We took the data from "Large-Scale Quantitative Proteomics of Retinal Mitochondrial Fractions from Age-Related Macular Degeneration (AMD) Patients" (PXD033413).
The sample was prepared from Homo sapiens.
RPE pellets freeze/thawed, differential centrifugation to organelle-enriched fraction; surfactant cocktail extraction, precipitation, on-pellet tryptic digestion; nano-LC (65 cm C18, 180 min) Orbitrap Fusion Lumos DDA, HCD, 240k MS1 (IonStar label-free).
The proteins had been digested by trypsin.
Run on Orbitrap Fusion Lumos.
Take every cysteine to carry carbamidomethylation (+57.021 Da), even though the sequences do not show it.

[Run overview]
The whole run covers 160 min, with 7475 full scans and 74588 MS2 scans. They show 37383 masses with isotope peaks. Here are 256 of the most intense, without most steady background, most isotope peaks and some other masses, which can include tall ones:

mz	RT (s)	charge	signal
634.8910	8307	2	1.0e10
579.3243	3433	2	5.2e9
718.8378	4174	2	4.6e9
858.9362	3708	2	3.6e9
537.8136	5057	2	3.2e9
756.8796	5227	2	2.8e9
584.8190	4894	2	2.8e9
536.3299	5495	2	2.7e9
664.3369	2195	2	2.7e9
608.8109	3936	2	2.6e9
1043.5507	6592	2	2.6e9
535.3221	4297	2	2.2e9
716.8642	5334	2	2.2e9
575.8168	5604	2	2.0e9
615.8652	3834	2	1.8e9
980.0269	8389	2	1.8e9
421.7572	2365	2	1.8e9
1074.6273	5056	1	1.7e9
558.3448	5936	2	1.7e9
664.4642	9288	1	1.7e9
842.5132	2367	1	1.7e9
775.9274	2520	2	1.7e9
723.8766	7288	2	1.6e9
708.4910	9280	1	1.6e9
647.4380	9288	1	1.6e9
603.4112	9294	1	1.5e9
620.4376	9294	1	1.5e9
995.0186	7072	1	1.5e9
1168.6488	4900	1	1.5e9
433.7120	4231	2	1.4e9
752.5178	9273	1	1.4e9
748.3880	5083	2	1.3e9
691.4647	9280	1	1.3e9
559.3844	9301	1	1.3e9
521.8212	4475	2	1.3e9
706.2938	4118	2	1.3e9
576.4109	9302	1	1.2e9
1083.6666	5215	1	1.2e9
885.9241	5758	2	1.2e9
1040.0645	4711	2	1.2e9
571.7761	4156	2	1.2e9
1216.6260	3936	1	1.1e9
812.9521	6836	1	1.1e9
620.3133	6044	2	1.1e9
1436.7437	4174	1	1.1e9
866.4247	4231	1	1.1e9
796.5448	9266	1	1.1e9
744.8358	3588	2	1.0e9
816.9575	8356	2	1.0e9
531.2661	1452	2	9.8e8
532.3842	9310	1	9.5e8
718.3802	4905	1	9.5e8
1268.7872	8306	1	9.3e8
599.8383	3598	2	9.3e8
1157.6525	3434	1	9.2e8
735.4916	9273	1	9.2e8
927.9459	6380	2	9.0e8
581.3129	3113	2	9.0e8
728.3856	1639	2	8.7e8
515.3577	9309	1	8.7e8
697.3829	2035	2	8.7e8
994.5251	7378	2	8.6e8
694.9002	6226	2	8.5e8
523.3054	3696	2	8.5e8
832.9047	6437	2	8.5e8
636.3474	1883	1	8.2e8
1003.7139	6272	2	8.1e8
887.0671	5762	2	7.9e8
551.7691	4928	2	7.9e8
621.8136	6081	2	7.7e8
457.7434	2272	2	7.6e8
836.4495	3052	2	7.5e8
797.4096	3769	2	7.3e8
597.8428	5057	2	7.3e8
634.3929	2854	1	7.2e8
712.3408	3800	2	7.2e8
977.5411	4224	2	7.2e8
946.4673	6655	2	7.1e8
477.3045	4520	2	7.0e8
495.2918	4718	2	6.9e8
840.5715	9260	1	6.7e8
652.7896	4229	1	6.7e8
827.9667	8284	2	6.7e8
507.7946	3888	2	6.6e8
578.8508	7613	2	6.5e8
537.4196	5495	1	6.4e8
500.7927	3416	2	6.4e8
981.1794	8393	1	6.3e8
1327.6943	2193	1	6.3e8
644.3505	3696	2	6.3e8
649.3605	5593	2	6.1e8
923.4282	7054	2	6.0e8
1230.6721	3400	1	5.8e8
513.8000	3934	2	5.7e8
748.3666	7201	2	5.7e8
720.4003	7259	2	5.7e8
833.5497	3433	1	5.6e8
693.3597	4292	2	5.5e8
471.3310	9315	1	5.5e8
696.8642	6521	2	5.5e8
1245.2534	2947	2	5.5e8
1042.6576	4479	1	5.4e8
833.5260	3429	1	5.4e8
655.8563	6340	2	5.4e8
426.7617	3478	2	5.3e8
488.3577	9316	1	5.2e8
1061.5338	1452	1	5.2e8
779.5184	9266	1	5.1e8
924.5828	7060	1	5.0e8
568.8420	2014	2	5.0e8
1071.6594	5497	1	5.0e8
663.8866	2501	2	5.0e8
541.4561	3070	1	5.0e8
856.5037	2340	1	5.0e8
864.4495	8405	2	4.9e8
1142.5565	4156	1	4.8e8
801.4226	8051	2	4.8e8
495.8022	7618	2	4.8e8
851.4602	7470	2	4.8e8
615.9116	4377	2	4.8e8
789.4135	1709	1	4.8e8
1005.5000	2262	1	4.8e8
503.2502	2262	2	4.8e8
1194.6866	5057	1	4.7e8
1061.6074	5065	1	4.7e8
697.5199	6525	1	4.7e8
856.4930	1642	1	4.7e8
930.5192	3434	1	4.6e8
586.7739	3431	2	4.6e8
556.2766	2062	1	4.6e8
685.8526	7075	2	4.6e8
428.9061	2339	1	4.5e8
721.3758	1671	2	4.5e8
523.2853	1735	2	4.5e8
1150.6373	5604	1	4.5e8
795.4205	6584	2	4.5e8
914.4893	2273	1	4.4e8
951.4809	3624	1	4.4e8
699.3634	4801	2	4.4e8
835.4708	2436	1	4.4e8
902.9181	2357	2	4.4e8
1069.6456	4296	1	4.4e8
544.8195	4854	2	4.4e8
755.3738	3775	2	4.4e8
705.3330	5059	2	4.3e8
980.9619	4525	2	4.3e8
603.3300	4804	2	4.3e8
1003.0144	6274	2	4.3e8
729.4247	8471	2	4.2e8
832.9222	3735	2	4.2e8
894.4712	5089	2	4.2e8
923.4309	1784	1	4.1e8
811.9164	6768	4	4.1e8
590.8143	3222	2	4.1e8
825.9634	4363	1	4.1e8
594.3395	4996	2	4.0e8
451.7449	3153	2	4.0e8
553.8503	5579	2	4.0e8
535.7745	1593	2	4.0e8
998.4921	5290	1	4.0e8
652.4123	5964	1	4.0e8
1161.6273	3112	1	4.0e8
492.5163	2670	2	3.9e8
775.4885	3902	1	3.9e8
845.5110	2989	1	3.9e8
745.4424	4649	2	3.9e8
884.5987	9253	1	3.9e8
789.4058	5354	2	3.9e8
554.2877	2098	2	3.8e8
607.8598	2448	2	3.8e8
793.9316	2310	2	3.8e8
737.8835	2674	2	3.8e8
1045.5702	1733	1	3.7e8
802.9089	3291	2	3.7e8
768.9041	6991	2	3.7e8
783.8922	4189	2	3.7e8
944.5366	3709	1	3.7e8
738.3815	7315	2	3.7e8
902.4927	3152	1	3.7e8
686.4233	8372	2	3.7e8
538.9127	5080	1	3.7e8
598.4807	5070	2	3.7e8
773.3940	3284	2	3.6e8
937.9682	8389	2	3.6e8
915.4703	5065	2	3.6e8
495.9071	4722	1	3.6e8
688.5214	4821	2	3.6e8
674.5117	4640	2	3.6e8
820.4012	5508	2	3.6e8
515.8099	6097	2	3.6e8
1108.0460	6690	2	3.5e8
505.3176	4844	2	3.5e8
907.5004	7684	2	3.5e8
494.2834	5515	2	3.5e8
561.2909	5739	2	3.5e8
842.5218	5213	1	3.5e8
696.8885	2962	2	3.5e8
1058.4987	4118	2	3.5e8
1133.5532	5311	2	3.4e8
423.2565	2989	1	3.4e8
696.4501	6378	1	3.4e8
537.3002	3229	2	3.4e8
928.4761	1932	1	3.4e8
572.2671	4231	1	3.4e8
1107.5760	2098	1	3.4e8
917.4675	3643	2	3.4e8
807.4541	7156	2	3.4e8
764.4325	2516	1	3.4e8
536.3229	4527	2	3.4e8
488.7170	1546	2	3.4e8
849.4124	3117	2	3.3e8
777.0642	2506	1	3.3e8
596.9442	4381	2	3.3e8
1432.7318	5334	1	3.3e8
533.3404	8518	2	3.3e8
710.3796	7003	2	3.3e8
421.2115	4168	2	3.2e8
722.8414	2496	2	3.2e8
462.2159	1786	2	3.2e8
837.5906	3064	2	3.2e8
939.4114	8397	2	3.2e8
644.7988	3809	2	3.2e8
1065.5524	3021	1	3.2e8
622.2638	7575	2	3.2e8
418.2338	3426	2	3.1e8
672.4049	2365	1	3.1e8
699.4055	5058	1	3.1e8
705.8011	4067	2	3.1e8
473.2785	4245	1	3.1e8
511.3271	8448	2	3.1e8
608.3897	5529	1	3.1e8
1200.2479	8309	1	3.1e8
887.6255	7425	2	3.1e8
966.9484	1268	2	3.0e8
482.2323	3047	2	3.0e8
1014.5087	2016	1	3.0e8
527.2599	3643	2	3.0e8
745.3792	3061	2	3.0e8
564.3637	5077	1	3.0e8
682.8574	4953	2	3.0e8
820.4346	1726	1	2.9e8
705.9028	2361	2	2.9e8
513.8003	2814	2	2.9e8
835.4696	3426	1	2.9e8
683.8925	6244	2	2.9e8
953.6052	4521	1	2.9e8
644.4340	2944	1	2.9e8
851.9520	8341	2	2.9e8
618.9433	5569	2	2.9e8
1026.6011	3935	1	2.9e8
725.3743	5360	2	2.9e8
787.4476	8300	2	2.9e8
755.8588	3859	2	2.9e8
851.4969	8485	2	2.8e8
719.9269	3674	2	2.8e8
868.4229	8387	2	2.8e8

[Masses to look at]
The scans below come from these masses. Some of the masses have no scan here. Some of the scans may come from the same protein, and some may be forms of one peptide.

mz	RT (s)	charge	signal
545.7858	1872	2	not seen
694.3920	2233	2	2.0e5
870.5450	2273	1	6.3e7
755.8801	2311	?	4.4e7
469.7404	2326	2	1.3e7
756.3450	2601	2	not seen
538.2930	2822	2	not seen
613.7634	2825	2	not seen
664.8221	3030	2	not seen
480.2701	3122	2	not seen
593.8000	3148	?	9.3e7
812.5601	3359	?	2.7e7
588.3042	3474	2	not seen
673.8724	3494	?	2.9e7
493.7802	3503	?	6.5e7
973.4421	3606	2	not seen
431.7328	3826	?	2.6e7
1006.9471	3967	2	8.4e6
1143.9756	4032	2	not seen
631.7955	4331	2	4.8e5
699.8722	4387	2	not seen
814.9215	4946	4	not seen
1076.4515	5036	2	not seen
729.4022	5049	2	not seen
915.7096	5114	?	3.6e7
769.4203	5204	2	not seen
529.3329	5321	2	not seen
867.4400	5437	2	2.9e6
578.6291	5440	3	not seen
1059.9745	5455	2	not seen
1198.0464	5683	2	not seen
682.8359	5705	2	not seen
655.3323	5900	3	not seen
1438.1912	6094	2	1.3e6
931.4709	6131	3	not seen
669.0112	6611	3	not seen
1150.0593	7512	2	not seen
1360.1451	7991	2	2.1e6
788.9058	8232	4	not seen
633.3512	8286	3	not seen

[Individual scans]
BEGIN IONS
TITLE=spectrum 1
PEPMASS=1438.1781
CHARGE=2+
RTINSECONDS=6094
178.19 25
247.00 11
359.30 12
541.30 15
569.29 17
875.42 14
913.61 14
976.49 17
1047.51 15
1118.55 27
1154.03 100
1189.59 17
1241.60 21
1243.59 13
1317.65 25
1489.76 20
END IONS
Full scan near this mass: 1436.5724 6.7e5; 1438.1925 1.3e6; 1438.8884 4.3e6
Sequence: VGDSPIPGAGAYADDTAGAAAATGNGDILMR
Reliability: high
From: N(4)-(beta-N-acetylglucosaminyl)-L-asparaginase (AGA, P20933)
Peak assignments:
a6: 541.30
b6: 569.29
y8: 875.42
y9: 976.49
y10: 1047.51
y11: 1118.55
y25²⁺: 1154.03
y12: 1189.59
y13-NH3: 1243.59
y14: 1317.65
y16: 1489.76

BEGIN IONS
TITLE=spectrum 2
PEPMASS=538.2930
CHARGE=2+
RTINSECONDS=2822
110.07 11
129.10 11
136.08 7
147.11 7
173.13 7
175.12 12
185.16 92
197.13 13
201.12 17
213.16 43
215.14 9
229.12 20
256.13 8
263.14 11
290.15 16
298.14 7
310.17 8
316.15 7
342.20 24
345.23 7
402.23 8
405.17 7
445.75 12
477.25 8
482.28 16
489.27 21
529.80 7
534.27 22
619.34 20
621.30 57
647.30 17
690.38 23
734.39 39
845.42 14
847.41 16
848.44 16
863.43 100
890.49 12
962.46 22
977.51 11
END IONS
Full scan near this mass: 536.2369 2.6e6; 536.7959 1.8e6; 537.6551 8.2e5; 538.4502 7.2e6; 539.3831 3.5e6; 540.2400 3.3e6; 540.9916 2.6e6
Sequence: LVELSGGCIK
Reliability: very high
From: ATP-binding cassette sub-family C member 5 (ABCC5, O15440)
Peak assignments:
y1-H2O: 129.10
y1: 147.11
internal LS-CO: 173.13
a2: 185.16
internal LS: 201.12
b2: 213.16
internal VE: 229.12
b3: 342.20
y4: 477.25
y5: 534.27
y6: 621.30
y7: 734.39
y8-H2O: 845.42
y8: 863.43

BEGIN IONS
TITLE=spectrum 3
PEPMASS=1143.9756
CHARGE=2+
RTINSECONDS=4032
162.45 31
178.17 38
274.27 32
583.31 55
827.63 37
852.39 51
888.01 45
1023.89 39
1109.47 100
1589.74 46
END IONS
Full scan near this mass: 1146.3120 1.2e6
Sequence: NMVLEESCSQPCPGDCYLK
Reliability: low
From: Thrombospondin type-1 domain-containing protein 7A (THSD7A, Q9UPZ6), if the peptide is right
Peak assignments:
y7: 852.39
y9: 1109.47

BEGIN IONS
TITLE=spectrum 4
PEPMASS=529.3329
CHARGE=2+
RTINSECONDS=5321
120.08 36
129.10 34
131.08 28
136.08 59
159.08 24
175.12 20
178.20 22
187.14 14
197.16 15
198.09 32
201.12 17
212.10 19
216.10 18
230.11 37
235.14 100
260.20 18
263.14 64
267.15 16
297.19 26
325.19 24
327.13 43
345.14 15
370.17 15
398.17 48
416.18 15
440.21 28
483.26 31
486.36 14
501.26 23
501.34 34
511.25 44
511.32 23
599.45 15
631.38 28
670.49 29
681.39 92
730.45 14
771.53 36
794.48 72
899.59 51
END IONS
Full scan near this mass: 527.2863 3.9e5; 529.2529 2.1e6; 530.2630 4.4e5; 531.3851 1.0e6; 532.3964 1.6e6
Sequence: ASGATALLLLK
Reliability: very high
From: Serpin E3 (SERPINE3, A8MV23)
Peak assignments:
y1-H2O: 129.10
a2: 131.08
b2: 159.08
b3-H2O: 198.09
internal GAT-H2O: 212.10
b3: 216.10
internal GAT: 230.11
y2: 260.20
b5-H2O: 370.17
y4: 486.36
y5: 599.45
y6: 670.49
y7: 771.53
y9: 899.59

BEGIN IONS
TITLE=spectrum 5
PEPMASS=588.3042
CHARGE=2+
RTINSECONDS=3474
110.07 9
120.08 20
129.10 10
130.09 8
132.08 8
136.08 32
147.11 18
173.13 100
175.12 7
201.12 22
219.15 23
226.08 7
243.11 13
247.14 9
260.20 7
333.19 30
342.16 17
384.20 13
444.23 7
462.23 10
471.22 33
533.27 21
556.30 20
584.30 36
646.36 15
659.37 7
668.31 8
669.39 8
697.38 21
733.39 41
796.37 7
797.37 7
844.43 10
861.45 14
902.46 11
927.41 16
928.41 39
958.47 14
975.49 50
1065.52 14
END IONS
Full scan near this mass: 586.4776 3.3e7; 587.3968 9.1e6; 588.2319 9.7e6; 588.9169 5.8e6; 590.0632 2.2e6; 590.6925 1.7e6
Sequence: SLNQSLAEWK
Reliability: very high
From: Sodium/potassium-transporting ATPase subunit beta-3 (ATP1B3, P54709)
Peak assignments:
y1-H2O: 129.10
y1-NH3: 130.09
y1: 147.11
a2: 173.13
b2: 201.12
internal NQ: 243.11
y2: 333.19
y3-H2O: 444.23
y3: 462.23
y4: 533.27
y5: 646.36
y6: 733.39
y7-NH3: 844.43
y7: 861.45
y8-NH3: 958.47
y8: 975.49
Probable second peptide in the scan: RGPCIIYNEDNGIIK [z=3] - y2 260.20, b4 471.22, b5 584.30, y6 659.37, b6 697.38, y8 902.46, y9 1065.52

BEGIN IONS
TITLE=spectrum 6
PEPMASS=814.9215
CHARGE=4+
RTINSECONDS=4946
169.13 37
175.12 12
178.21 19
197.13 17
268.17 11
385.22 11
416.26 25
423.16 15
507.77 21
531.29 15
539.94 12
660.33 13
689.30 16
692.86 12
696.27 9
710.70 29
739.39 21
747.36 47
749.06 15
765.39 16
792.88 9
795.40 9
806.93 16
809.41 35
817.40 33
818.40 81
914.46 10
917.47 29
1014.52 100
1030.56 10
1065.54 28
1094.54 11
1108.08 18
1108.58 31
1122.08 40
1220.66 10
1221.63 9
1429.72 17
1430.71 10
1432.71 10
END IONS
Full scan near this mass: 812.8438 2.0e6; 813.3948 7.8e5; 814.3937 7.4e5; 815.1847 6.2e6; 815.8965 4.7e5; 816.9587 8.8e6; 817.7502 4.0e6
Sequence: RLDSCGKPGELGLPHPLSTGGLPVASEDGALR
Reliability: high
From: Solute carrier family 41 member 3 (SLC41A3, Q96GZ6)
Peak assignments:
internal PV-CO: 169.13
y1: 175.12
internal PV: 197.13
internal GLP: 268.17
b3: 385.22
y4: 416.26
y10²⁺: 507.77
y5: 531.29
b15³⁺: 539.94
y6: 660.33
b6: 689.30
b21³⁺: 710.70
y7: 747.36
b15²⁺: 809.41
b7: 817.40
y8: 818.40
b8: 914.46
y9: 917.47
y10: 1014.52
b21²⁺: 1065.54
b22²⁺: 1122.08
y25²⁺: 1220.66
y15: 1429.72

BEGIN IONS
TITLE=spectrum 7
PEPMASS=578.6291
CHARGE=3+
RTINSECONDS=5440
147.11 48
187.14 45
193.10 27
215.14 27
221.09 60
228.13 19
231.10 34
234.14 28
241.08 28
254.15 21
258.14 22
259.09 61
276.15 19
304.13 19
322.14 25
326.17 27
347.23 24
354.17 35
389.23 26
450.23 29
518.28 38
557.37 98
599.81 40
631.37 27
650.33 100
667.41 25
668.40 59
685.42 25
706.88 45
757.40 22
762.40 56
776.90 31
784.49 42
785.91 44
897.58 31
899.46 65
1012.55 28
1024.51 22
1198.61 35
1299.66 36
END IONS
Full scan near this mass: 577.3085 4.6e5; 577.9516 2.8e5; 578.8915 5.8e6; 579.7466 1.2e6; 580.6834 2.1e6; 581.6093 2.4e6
Sequence: YGTLTGELHMIELEK
Reliability: very high
From: Multiple PDZ domain protein (MPDZ, O75970)
Peak assignments:
y1: 147.11
internal TL-CO: 187.14
a2: 193.10
internal TL: 215.14
b2: 221.09
y2-H2O: 258.14
y2: 276.15
b3-H2O: 304.13
b3: 322.14
y7²⁺: 450.23
y4: 518.28
y10²⁺: 599.81
y5: 631.37
y11²⁺: 650.33
y12²⁺: 706.88
y13²⁺: 757.40
y6: 762.40
y14-H2O²⁺: 776.90
y14²⁺: 785.91
y7: 899.46
y8: 1012.55
y10: 1198.61
y11: 1299.66

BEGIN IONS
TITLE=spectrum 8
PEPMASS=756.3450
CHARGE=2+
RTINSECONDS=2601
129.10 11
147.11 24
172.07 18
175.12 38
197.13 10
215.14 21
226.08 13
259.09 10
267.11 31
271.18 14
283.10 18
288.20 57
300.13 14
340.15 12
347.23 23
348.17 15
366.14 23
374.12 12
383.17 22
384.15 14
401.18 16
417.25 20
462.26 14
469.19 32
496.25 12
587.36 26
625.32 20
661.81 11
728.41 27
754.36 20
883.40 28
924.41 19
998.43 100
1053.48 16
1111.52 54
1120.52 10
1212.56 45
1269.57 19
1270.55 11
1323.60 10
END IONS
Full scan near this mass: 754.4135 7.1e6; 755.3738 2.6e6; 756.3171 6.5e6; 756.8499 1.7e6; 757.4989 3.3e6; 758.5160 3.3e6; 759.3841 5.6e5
Sequence: GNQTIDEEYDSIK
Reliability: very high
From: Proton myo-inositol cotransporter (SLC2A13, Q96QE2)
Peak assignments:
y1-H2O: 129.10
y1: 147.11
b2: 172.07
internal TI-H2O: 197.13
internal TI: 215.14
internal EE: 259.09
b3-NH3: 283.10
b3: 300.13
y3: 347.23
internal DEE: 374.12
b4-H2O: 383.17
b4-NH3: 384.15
b4: 401.18
y4: 462.26
b5-H2O: 496.25
y5: 625.32
y11-H2O²⁺: 661.81
y6: 754.36
y7: 883.40
y8: 998.43
y9: 1111.52
y10: 1212.56
y11-NH3: 1323.60

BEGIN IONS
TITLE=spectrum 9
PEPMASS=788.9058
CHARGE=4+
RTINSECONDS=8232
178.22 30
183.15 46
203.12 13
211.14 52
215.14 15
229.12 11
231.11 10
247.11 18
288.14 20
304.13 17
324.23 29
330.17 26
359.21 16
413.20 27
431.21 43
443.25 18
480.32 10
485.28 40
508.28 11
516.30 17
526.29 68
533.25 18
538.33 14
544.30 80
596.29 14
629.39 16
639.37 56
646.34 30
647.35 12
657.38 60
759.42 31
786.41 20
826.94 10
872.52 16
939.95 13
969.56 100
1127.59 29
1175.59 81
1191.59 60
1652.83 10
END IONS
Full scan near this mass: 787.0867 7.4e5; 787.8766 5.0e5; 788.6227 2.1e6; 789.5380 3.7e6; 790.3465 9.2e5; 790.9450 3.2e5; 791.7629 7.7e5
Sequence: GVPIIFADELDDSKPPPSSSMPLILQEEK
Reliability: high
From: Dystroglycan 1 (DAG1, Q14118)
Peak assignments:
internal PII: 324.23
b5: 480.32
y8²⁺: 485.28
y4: 533.25
y5: 646.34
y6: 759.42
y15²⁺: 826.94
y7: 872.52
y8: 969.56

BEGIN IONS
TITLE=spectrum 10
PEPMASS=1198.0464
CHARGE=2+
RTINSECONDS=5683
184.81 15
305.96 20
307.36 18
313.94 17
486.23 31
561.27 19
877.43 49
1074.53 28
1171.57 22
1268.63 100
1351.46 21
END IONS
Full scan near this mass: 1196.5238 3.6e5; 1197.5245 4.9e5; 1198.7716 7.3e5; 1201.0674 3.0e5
Sequence: DEDPNAPPYQPPPPFTAPMEGK
Reliability: low
From: Dystroglycan 1 (DAG1, Q14118), if the peptide is right
Peak assignments:
internal PPYQ: 486.23
y5: 561.27
y16²⁺: 877.43
y10: 1074.53
y11: 1171.57
y12: 1268.63

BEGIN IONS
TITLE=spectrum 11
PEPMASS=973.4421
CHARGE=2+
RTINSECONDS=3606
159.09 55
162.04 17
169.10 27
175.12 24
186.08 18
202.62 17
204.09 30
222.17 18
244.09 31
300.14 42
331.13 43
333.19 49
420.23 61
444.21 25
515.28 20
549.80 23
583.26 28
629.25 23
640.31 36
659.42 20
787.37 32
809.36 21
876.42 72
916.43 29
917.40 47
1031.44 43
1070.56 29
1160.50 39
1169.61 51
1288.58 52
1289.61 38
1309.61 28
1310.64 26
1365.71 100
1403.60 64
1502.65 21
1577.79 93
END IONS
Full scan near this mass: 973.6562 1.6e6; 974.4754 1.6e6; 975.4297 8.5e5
Sequence: ISQDVDKEDEFGYSWK
Reliability: very high
From: Multiple PDZ domain protein (MPDZ, O75970)
Peak assignments:
imm. W: 159.09
internal SQD: 331.13
y2: 333.19
y3: 420.23
b4: 444.21
y5: 640.31
y6: 787.37
y13²⁺: 809.36
y7: 916.43
y8: 1031.44
y9: 1160.50
y10: 1288.58
y11: 1403.60

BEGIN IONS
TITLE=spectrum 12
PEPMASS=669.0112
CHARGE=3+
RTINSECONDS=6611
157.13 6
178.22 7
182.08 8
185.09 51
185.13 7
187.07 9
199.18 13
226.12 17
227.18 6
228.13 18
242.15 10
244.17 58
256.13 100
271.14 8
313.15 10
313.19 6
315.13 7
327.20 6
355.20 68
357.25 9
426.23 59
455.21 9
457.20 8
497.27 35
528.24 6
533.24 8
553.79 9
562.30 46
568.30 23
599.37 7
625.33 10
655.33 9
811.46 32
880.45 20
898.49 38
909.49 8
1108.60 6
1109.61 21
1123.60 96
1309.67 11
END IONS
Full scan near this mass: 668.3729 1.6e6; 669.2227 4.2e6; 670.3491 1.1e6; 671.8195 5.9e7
Sequence: (ac)-AAAVAAAGAGEPQSPDELLPK
Reliability: very high
From: Mitochondrial import receptor subunit TOM22 homolog (TOMM22, Q9NS69)
Peak assignments:
b2: 185.09
internal GE: 187.07
internal LL-CO: 199.18
internal PQ: 226.12
internal LL: 227.18
a3: 228.13
internal AAV: 242.15
y2: 244.17
b3: 256.13
internal AAAG: 271.14
internal PQS: 313.15
internal AAVA: 313.19
internal GAGE: 315.13
a4: 327.20
b4: 355.20
y3: 357.25
b5: 426.23
b6: 497.27
y10-NH3²⁺: 553.79
y10²⁺: 562.30
b7: 568.30
y5: 599.37
b8: 625.33
y12²⁺: 655.33
y7: 811.46
y8: 898.49
y10: 1123.60
y12: 1309.67

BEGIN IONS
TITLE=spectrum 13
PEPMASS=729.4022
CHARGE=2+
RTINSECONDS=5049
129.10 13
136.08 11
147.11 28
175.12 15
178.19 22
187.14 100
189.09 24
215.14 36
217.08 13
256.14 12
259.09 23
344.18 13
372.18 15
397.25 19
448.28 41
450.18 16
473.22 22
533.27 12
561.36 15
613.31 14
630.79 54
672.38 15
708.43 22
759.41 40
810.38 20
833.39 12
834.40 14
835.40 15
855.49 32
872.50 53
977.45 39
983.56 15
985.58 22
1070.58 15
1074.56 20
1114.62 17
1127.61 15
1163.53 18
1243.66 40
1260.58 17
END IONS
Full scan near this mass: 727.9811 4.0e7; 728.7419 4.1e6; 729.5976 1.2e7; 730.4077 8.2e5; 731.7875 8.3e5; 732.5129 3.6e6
Sequence: TIEEIISFQHLK
Reliability: very high
From: Volume-regulated anion channel subunit LRRC8D (LRRC8D, Q7L1W4)
Peak assignments:
y1-H2O: 129.10
y1: 147.11
a2: 187.14
b2: 215.14
internal EE: 259.09
b3: 344.18
internal IEE: 372.18
y3: 397.25
b4: 473.22
y5: 672.38
y6: 759.41
y7: 872.50
y8: 985.58
y9: 1114.62
y10: 1243.66

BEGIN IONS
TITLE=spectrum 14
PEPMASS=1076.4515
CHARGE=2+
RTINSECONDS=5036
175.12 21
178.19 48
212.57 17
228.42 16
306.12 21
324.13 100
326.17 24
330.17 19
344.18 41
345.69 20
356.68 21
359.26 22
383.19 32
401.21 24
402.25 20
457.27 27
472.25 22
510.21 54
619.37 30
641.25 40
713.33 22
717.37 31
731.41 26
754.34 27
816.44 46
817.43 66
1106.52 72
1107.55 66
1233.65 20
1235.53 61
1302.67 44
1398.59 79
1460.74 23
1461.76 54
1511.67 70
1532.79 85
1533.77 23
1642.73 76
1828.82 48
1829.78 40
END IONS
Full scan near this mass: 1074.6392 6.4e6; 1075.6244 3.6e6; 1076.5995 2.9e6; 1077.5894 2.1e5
Sequence: ADHWMLYECESPWAGGSR
Reliability: high
From: Acyl-coenzyme A thioesterase 8 (ACOT8, O14734)
Peak assignments:
y1: 175.12
b3-H2O: 306.12
b3: 324.13
b4: 510.21
b5: 641.25
y7-NH3: 713.33
b6: 754.34
y11: 1235.53
y12: 1398.59
y13: 1511.67
y14: 1642.73
y15: 1828.82

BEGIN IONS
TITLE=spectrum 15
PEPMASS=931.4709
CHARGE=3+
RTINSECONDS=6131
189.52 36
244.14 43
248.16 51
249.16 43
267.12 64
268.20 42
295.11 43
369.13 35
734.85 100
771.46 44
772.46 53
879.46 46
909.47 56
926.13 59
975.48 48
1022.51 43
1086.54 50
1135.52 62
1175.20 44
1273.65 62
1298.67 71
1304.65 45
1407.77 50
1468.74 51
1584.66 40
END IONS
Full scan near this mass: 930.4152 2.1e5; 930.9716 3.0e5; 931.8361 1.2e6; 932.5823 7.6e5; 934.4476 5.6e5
Sequence: SRPVIIQELENQHLCPEQMLETK
Reliability: high
From: Thrombospondin type-1 domain-containing protein 7A (THSD7A, Q9UPZ6)
Peak assignments:
y2: 248.16
b15²⁺: 909.47
y8: 975.48
b17²⁺: 1022.51
b18²⁺: 1086.54
y9: 1135.52
b12: 1407.77

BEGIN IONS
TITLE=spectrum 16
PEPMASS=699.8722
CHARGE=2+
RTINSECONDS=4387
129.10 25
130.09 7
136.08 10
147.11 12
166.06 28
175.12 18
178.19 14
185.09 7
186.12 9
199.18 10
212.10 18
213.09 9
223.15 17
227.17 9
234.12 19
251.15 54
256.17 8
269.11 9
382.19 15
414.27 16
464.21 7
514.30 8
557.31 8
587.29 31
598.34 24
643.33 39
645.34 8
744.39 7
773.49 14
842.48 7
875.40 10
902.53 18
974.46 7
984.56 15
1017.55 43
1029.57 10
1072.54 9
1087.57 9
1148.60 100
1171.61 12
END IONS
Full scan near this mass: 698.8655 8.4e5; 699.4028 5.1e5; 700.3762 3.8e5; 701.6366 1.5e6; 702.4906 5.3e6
Sequence: IHMDETGLTILR
Reliability: very high
From: Protein unc-13 homolog B (UNC13B, O14795)
Peak assignments:
y1: 175.12
internal IL-CO: 199.18
a2: 223.15
internal IL: 227.17
b2: 251.15
internal HM: 269.11
b3: 382.19
y11²⁺: 643.33
y8: 902.53
y9: 1017.55
y10: 1148.60

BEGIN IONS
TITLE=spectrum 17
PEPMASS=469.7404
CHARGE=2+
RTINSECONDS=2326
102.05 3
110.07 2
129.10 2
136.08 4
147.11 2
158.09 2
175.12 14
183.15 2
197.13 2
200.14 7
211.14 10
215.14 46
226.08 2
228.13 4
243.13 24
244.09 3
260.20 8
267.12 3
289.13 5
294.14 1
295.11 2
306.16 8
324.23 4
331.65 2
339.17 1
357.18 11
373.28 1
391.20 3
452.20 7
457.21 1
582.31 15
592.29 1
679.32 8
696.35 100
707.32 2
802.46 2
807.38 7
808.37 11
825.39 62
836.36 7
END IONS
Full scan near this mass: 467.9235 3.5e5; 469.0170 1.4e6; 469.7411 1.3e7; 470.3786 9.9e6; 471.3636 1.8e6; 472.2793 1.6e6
Sequence: IENIYMR
Reliability: very high
From: Long-chain-fatty-acid--CoA ligase 1 (ACSL1, P33121)
Peak assignments:
imm. E: 102.05
imm. Y: 136.08
y1-NH3: 158.09
y1: 175.12
internal NI-CO: 200.14
a2: 215.14
internal EN-H2O: 226.08
internal NI: 228.13
b2: 243.13
internal EN: 244.09
internal YM-CO: 267.12
y2-NH3: 289.13
internal YM: 295.11
y2: 306.16
b3-H2O: 339.17
b3: 357.18
internal NIY: 391.20
y3-NH3: 452.20
y4: 582.31
y5-NH3: 679.32
y5: 696.35
y6-H2O: 807.38
y6-NH3: 808.37
y6: 825.39

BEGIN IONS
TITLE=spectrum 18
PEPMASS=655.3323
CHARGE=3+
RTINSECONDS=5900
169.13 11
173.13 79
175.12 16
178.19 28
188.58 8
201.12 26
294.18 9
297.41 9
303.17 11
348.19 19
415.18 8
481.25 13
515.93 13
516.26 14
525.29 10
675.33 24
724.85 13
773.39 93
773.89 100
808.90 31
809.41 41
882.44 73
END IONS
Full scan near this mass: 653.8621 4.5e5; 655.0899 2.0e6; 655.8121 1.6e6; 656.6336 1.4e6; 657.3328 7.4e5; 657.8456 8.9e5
Sequence: SLFAPVCLDRPIYPCR
Reliability: high
From: Secreted frizzled-related protein 5 (SFRP5, Q5T4F7) (or a close relative)
Peak assignments:
a2: 173.13
y1: 175.12
b2: 201.12
b3: 348.19
y3-NH3: 415.18
y7²⁺: 481.25
y10²⁺: 675.33
y11²⁺: 724.85
y12²⁺: 773.39
y12²⁺+i: 773.89
y13²⁺: 808.90
y13²⁺+i: 809.41
y14²⁺: 882.44

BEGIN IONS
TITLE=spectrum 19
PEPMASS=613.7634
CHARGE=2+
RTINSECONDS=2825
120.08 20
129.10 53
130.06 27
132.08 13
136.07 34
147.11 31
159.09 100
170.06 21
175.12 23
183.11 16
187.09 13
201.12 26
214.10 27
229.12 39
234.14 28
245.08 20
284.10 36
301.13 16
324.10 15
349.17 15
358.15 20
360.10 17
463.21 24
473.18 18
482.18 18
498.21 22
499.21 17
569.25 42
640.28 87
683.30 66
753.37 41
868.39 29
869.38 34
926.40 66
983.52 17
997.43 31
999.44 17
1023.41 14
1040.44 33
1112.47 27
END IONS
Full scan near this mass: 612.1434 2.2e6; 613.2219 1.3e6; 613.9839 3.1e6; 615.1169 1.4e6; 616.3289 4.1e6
Sequence: WNGWGYNDSK
Reliability: very high
From: Alkyldihydroxyacetonephosphate synthase, peroxisomal (AGPS, O00116)
Peak assignments:
y1-H2O: 129.10
imm. Y: 136.07
y1: 147.11
imm. W: 159.09
y2: 234.14
b2-NH3: 284.10
b2: 301.13
y3: 349.17
y4: 463.21
y6: 683.30
y7: 869.38
y8: 926.40
y9-NH3: 1023.41
y9: 1040.44
Probable second peptide in the scan: LDEDLAAYCR [z=2] - y1 175.12, b2 229.12, b4 473.18, y3 498.21, y4 569.25, y5 640.28, y6 753.37, y7 868.39, y8 997.43, y9 1112.47

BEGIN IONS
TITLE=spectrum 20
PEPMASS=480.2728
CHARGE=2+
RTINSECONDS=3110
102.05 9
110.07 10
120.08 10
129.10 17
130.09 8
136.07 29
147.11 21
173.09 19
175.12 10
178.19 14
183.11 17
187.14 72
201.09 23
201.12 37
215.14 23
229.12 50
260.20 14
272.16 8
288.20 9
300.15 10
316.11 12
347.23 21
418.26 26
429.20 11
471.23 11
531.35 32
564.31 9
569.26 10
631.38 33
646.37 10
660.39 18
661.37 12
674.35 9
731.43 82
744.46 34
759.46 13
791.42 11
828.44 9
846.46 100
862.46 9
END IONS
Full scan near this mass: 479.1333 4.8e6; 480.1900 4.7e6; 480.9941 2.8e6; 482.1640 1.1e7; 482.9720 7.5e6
Sequence: IDAEIASLK
Reliability: very high
From: Coiled-coil domain-containing protein 90B, mitochondrial (CCDC90B, Q9GZT6)
Peak assignments:
imm. E: 102.05
y1-H2O: 129.10
y1-NH3: 130.09
y1: 147.11
internal AE-CO: 173.09
internal AE: 201.09
a2: 201.12
b2: 229.12
y2: 260.20
b3: 300.15
internal DAE: 316.11
y3: 347.23
y4: 418.26
b4: 429.20
y5: 531.35
y6: 660.39
y7: 731.43
y8-H2O: 828.44
y8: 846.46

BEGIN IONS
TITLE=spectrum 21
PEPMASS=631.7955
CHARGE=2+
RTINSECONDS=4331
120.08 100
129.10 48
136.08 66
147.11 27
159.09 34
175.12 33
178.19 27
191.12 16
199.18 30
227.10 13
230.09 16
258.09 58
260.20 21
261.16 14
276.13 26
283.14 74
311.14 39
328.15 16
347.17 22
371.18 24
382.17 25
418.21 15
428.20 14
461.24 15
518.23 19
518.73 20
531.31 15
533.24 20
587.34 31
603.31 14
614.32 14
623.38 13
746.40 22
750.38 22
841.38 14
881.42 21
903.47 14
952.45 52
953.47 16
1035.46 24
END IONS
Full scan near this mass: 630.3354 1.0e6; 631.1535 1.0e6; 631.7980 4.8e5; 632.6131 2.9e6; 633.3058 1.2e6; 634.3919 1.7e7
Sequence: FYAMFAAAENK
Reliability: very high
From: ATP-binding cassette sub-family C member 5 (ABCC5, O15440)
Peak assignments:
imm. F: 120.08
y1-H2O: 129.10
imm. Y: 136.08
y1: 147.11
y2: 261.16
a2: 283.14
b2: 311.14
b3: 382.17
y4: 461.24
y6: 603.31
y7: 750.38
y8: 881.42
y9: 952.45

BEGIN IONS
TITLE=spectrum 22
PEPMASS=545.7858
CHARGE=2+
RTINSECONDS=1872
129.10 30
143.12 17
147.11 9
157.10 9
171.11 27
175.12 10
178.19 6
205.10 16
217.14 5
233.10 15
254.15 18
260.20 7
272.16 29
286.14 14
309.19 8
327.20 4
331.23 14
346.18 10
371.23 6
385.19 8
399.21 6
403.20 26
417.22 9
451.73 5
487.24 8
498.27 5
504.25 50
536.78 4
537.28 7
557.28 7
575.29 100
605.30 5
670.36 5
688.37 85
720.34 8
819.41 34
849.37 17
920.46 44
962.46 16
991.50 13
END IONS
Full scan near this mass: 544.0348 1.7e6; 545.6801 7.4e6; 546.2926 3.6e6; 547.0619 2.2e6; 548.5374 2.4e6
Sequence: VATMLATGGNR
Reliability: very high
From: Growth hormone-inducible transmembrane protein (GHITM, Q9H3K2)
Peak assignments:
a2: 143.12
b2: 171.11
y1: 175.12
internal TM-CO: 205.10
internal TM: 233.10
b3-H2O: 254.15
b3: 272.16
y3: 346.18
b4-H2O: 385.19
b4: 403.20
internal ATML: 417.22
y9-H2O²⁺: 451.73
y10-H2O²⁺: 487.24
b5-H2O: 498.27
y5: 504.25
precursor-H2O²⁺: 536.78
precursor-NH3²⁺: 537.28
y6-H2O: 557.28
y6: 575.29
b7-H2O: 670.36
b7: 688.37
y8: 819.41
y9: 920.46
y10: 991.50

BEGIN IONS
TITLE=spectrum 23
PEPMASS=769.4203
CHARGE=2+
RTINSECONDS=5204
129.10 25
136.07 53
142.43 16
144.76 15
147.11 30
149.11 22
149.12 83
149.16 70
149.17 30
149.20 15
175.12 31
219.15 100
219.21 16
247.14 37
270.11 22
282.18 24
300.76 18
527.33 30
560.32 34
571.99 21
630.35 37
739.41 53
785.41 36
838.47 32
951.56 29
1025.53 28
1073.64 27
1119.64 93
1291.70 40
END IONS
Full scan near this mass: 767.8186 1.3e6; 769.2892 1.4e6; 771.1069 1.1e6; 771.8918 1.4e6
Sequence: FVGDPALVLNDIHK
Reliability: high
From: Dystroglycan 1 (DAG1, Q14118)
Peak assignments:
y1-H2O: 129.10
y1: 147.11
a2: 219.15
b2: 247.14
internal GDP: 270.11
internal PAL: 282.18
y10²⁺: 560.32
y6: 739.41
y7: 838.47
y8: 951.56
y10: 1119.64
y12: 1291.70

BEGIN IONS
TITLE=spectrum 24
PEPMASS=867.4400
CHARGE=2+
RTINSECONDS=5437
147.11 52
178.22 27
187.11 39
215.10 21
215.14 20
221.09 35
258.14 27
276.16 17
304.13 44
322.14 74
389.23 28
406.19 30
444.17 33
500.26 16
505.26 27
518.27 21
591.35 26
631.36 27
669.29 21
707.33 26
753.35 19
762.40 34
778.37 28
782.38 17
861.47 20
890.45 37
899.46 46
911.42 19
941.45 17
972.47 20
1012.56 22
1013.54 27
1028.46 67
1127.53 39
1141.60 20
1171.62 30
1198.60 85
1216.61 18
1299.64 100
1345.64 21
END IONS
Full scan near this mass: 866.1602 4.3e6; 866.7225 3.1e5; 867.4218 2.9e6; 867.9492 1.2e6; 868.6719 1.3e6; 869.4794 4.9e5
Same neutral mass as scan 7, in a different charge state and at about the same time. Shared peaks include scan 7's y1, y2, y5, y6, y7, y8, y10 and y11.
Sequence: YGTLTGELHMIELEK
Reliability: very high
From: Multiple PDZ domain protein (MPDZ, O75970)
Peak assignments:
y1: 147.11
internal TL: 215.14
b2: 221.09
y2-H2O: 258.14
y2: 276.16
b3-H2O: 304.13
b3: 322.14
y3: 389.23
y4-H2O: 500.26
b5-H2O: 518.27
y5: 631.36
y6: 762.40
y7: 899.46
b9: 972.47
y8: 1012.56
y9: 1141.60
y10: 1198.60
b11: 1216.61
y11: 1299.64
b12: 1345.64

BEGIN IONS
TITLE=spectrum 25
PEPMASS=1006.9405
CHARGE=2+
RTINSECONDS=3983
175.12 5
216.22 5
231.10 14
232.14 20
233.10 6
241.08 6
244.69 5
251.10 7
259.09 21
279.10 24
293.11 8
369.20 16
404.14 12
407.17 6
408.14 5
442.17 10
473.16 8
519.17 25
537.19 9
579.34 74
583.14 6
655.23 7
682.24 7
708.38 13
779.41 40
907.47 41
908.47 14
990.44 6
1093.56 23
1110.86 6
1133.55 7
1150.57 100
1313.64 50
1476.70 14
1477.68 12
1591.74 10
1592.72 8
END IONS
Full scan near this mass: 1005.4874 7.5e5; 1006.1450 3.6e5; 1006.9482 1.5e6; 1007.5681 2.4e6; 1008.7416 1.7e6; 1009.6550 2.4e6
Sequence: EEYDYYGWQAEPLHGR
Reliability: very high
From: Secreted frizzled-related protein 5 (SFRP5, Q5T4F7)
Peak assignments:
y1: 175.12
a2: 231.10
y2: 232.14
b2-H2O: 241.08
internal YD-CO: 251.10
b2: 259.09
internal YD: 279.10
internal EY: 293.11
y3: 369.20
b3-H2O: 404.14
internal YGW: 407.17
internal EYD: 408.14
b4-H2O: 519.17
b4: 537.19
y5: 579.34
b5-H2O: 682.24
y6: 708.38
y7: 779.41
y8: 907.47
y9: 1093.56
y10-NH3: 1133.55
y10: 1150.57
y11: 1313.64
y12: 1476.70
y13: 1591.74

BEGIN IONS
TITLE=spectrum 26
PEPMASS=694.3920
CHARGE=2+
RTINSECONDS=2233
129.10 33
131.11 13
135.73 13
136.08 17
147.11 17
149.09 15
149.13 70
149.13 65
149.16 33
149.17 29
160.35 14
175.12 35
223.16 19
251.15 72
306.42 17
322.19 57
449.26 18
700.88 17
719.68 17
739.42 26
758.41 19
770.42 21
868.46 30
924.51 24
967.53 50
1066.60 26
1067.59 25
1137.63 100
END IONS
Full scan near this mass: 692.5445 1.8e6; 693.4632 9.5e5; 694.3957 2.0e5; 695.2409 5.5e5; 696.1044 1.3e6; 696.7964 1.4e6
Sequence: LHAVVETLVNHR
Reliability: very high
From: Sorting nexin-1 (SNX1, Q13596)
Peak assignments:
y1: 175.12
a2: 223.16
b2: 251.15
b3: 322.19
y6: 739.42
y7: 868.46
y8: 967.53
y9: 1066.60
y10: 1137.63

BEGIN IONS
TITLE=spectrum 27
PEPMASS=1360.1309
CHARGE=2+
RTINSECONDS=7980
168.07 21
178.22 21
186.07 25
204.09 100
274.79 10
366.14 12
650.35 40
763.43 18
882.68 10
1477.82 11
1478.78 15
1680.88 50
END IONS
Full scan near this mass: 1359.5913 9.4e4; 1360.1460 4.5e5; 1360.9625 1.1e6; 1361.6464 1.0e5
Sequence: unassigned

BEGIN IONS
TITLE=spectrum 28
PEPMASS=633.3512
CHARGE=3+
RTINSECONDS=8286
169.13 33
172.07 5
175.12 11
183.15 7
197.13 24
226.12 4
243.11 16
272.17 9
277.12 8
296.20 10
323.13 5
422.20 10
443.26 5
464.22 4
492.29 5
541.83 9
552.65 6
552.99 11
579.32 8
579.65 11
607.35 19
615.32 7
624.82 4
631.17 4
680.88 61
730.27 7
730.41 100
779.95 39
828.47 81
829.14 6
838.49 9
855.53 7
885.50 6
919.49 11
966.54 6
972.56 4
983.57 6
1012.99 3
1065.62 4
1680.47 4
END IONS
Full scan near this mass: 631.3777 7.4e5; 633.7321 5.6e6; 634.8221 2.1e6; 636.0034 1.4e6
Sequence: AGNPVVFMVQSIINRPR
Reliability: very high
From: Multiple PDZ domain protein (MPDZ, O75970)
Peak assignments:
internal PV-CO: 169.13
internal GN: 172.07
y1: 175.12
internal PV: 197.13
b3: 243.11
y2: 272.17
internal PVV: 296.20
b4-NH3: 323.13
b5-NH3: 422.20
internal PVVF: 443.26
y8²⁺: 492.29
y9²⁺: 541.83
y14³⁺: 552.65
y14³⁺+i: 552.99
y10²⁺: 607.35
y11²⁺: 680.88
y12²⁺: 730.41
y13²⁺: 779.95
y14²⁺: 828.47
y7-NH3: 838.49
y15²⁺: 885.50
y8-NH3: 966.54
y8: 983.57
y9-NH3: 1065.62

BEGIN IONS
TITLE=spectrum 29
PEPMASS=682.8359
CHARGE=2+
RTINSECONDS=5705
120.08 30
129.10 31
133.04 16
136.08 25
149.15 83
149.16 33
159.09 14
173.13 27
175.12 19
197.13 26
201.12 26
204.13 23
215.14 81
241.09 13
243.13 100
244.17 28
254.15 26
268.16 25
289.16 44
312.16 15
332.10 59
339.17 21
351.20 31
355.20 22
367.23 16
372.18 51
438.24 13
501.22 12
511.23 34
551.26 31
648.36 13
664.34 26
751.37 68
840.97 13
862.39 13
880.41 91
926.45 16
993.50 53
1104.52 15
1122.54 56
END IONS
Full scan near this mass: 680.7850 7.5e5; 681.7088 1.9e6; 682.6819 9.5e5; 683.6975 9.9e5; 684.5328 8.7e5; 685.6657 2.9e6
Sequence: LEEIESLFDNR
Reliability: very high
From: Proton myo-inositol cotransporter (SLC2A13, Q96QE2)
Peak assignments:
imm. F: 120.08
internal SL-CO: 173.13
y1: 175.12
internal SL: 201.12
a2: 215.14
b2: 243.13
y2: 289.16
b3: 372.18
internal EEIE: 501.22
y4: 551.26
y5: 664.34
y6: 751.37
y7: 880.41
y8: 993.50
y9-H2O: 1104.52
y9: 1122.54

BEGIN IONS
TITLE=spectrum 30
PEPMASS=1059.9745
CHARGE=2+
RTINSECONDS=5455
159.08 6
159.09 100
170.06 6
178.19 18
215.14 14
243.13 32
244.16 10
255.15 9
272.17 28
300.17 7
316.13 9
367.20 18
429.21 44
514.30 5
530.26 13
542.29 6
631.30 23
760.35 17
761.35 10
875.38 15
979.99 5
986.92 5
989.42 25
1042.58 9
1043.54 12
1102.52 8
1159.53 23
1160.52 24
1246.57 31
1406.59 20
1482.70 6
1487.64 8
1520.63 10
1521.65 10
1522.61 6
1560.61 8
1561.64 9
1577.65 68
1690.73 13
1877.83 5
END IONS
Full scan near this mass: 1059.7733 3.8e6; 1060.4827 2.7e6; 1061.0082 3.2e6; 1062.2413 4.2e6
Sequence: LEWLGNCSGLNDETYGYK
Reliability: very high
From: Sodium/potassium-transporting ATPase subunit beta-1 (ATP1B1, P05026)
Peak assignments:
imm. W: 159.09
a2: 215.14
b2: 243.13
internal WL-CO: 272.17
internal WL: 300.17
internal EW: 316.13
y3: 367.20
b3: 429.21
a4: 514.30
y4: 530.26
b4: 542.29
y5: 631.30
y6: 760.35
y7: 875.38
y8: 989.42
y9: 1102.52
y10: 1159.53
y10+i: 1160.52
y11: 1246.57
y12: 1406.59
y13: 1520.63
y14-NH3: 1560.61
y14: 1577.65
y15: 1690.73

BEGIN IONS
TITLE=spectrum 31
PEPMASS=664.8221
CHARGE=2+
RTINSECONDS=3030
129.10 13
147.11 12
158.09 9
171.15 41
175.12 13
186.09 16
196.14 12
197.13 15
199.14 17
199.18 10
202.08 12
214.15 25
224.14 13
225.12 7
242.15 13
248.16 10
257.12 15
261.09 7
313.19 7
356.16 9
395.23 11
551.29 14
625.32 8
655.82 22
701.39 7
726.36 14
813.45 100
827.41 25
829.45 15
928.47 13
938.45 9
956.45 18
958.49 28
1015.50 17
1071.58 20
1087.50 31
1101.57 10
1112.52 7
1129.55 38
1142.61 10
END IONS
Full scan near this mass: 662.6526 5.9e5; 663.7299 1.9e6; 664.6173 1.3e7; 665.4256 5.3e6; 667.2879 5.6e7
Sequence: QLMETTTEFTK
Reliability: very high
From: Coiled-coil domain-containing protein 90B, mitochondrial (CCDC90B, Q9GZT6)
Peak assignments:
y1-H2O: 129.10
y1: 147.11
a2: 214.15
b2-H2O: 224.14
b2-NH3: 225.12
b2: 242.15
y2: 248.16
b3-NH3: 356.16
y3: 395.23
y5: 625.32
precursor-H2O²⁺: 655.82
y6: 726.36
y7: 827.41
y8-H2O: 938.45
y8: 956.45
y9: 1087.50
Probable second peptide in the scan: VVNSDPVEEAIR [z=2] - y1 175.12, b2 199.14, b3 313.19, y7 813.45, y8 928.47, y9 1015.50, y10 1129.55

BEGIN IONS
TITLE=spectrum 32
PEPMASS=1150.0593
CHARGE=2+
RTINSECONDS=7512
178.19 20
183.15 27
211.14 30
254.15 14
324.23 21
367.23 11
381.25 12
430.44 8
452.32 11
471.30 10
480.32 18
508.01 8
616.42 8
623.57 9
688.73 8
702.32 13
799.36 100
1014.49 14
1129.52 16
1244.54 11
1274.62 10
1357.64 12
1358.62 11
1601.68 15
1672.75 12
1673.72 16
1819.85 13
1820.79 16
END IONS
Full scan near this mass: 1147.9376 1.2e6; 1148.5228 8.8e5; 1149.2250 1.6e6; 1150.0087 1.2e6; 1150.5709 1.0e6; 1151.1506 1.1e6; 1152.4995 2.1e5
Sequence: GVPIIFADELDDSKPPPSSSMP
Reliability: very high
From: Dystroglycan 1 (DAG1, Q14118)
Peak assignments:
internal PI-CO: 183.15
internal PI: 211.14
b3: 254.15
internal PII: 324.23
b4: 367.23
a5: 452.32
internal PIIF: 471.30
b5: 480.32
y7: 702.32
y8: 799.36
y10: 1014.49
y11: 1129.52
y12: 1244.54
y13: 1357.64
y15: 1601.68
y16: 1672.75

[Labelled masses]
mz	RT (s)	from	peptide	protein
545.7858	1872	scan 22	VATMLATGGNR	GHITM
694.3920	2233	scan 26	LHAVVETLVNHR	SNX1
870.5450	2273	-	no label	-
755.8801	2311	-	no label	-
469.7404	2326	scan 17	IENIYMR	ACSL1
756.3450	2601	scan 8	GNQTIDEEYDSIK	SLC2A13
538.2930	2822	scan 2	LVELSGGCIK	ABCC5
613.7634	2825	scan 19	WNGWGYNDSK	AGPS
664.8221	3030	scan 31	QLMETTTEFTK	CCDC90B
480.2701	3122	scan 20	IDAEIASLK	CCDC90B
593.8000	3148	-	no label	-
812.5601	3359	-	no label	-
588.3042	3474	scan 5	SLNQSLAEWK	ATP1B3
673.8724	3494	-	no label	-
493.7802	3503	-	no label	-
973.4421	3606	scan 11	ISQDVDKEDEFGYSWK	MPDZ
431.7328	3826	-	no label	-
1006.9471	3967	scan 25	EEYDYYGWQAEPLHGR	SFRP5
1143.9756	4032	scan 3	NMVLEESCSQPCPGDCYLK (uncertain)	THSD7A, if the peptide is right
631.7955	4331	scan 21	FYAMFAAAENK	ABCC5
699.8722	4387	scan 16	IHMDETGLTILR	UNC13B
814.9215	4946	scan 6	RLDSCGKPGELGLPHPLSTGGLPVASEDGALR	SLC41A3
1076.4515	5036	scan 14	ADHWMLYECESPWAGGSR	ACOT8
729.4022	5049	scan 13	TIEEIISFQHLK	LRRC8D
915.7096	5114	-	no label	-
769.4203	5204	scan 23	FVGDPALVLNDIHK	DAG1
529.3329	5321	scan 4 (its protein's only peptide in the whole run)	ASGATALLLLK	SERPINE3 (rests on one peptide)
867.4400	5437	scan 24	YGTLTGELHMIELEK	MPDZ
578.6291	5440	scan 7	YGTLTGELHMIELEK	MPDZ
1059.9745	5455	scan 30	LEWLGNCSGLNDETYGYK	ATP1B1
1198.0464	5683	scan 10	DEDPNAPPYQPPPPFTAPMEGK (uncertain)	DAG1, if the peptide is right
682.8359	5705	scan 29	LEEIESLFDNR	SLC2A13
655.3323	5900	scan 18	SLFAPVCLDRPIYPCR	SFRP5 (or a close relative)
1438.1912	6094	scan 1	VGDSPIPGAGAYADDTAGAAAATGNGDILMR	AGA
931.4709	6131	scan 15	SRPVIIQELENQHLCPEQMLETK	THSD7A
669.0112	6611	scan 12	(ac)-AAAVAAAGAGEPQSPDELLPK	TOMM22
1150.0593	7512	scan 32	GVPIIFADELDDSKPPPSSSMP	DAG1
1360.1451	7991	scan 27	no label	-
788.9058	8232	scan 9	GVPIIFADELDDSKPPPSSSMPLILQEEK	DAG1
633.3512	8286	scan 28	AGNPVVFMVQSIINRPR	MPDZ

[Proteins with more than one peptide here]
- Scans 2 and 21: 2 peptides of ATP-binding cassette sub-family C member 5 (ABCC5, O15440). These scans cover residues 1243-1252 and 1422-1432 of its 1437 residues.
- Scans 7, 11, 24 and 28: 3 peptides of Multiple PDZ domain protein (MPDZ, O75970). These scans cover residues 1231-1247, 1320-1335 and 1341-1355 of its 2070 residues.
- Scans 8 and 29: 2 peptides of Proton myo-inositol cotransporter (SLC2A13, Q96QE2). These scans cover residues 284-296 and 602-612 of its 648 residues.
- Scans 9, 23 and 32: 3 peptides of Dystroglycan 1 (DAG1, Q14118). These scans cover residues 612-625 and 795-823 of its 895 residues. Scan 10 may belong here too.
- Scans 18 and 25: 2 peptides of Secreted frizzled-related protein 5 (SFRP5, Q5T4F7). These scans cover residues 30-45 and 110-125 of its 317 residues. 1 of the peptides could also come from a close relative.
- Scans 20 and 31: 2 peptides of Coiled-coil domain-containing protein 90B, mitochondrial (CCDC90B, Q9GZT6). These scans cover residues 187-197 and 213-221 of its 254 residues.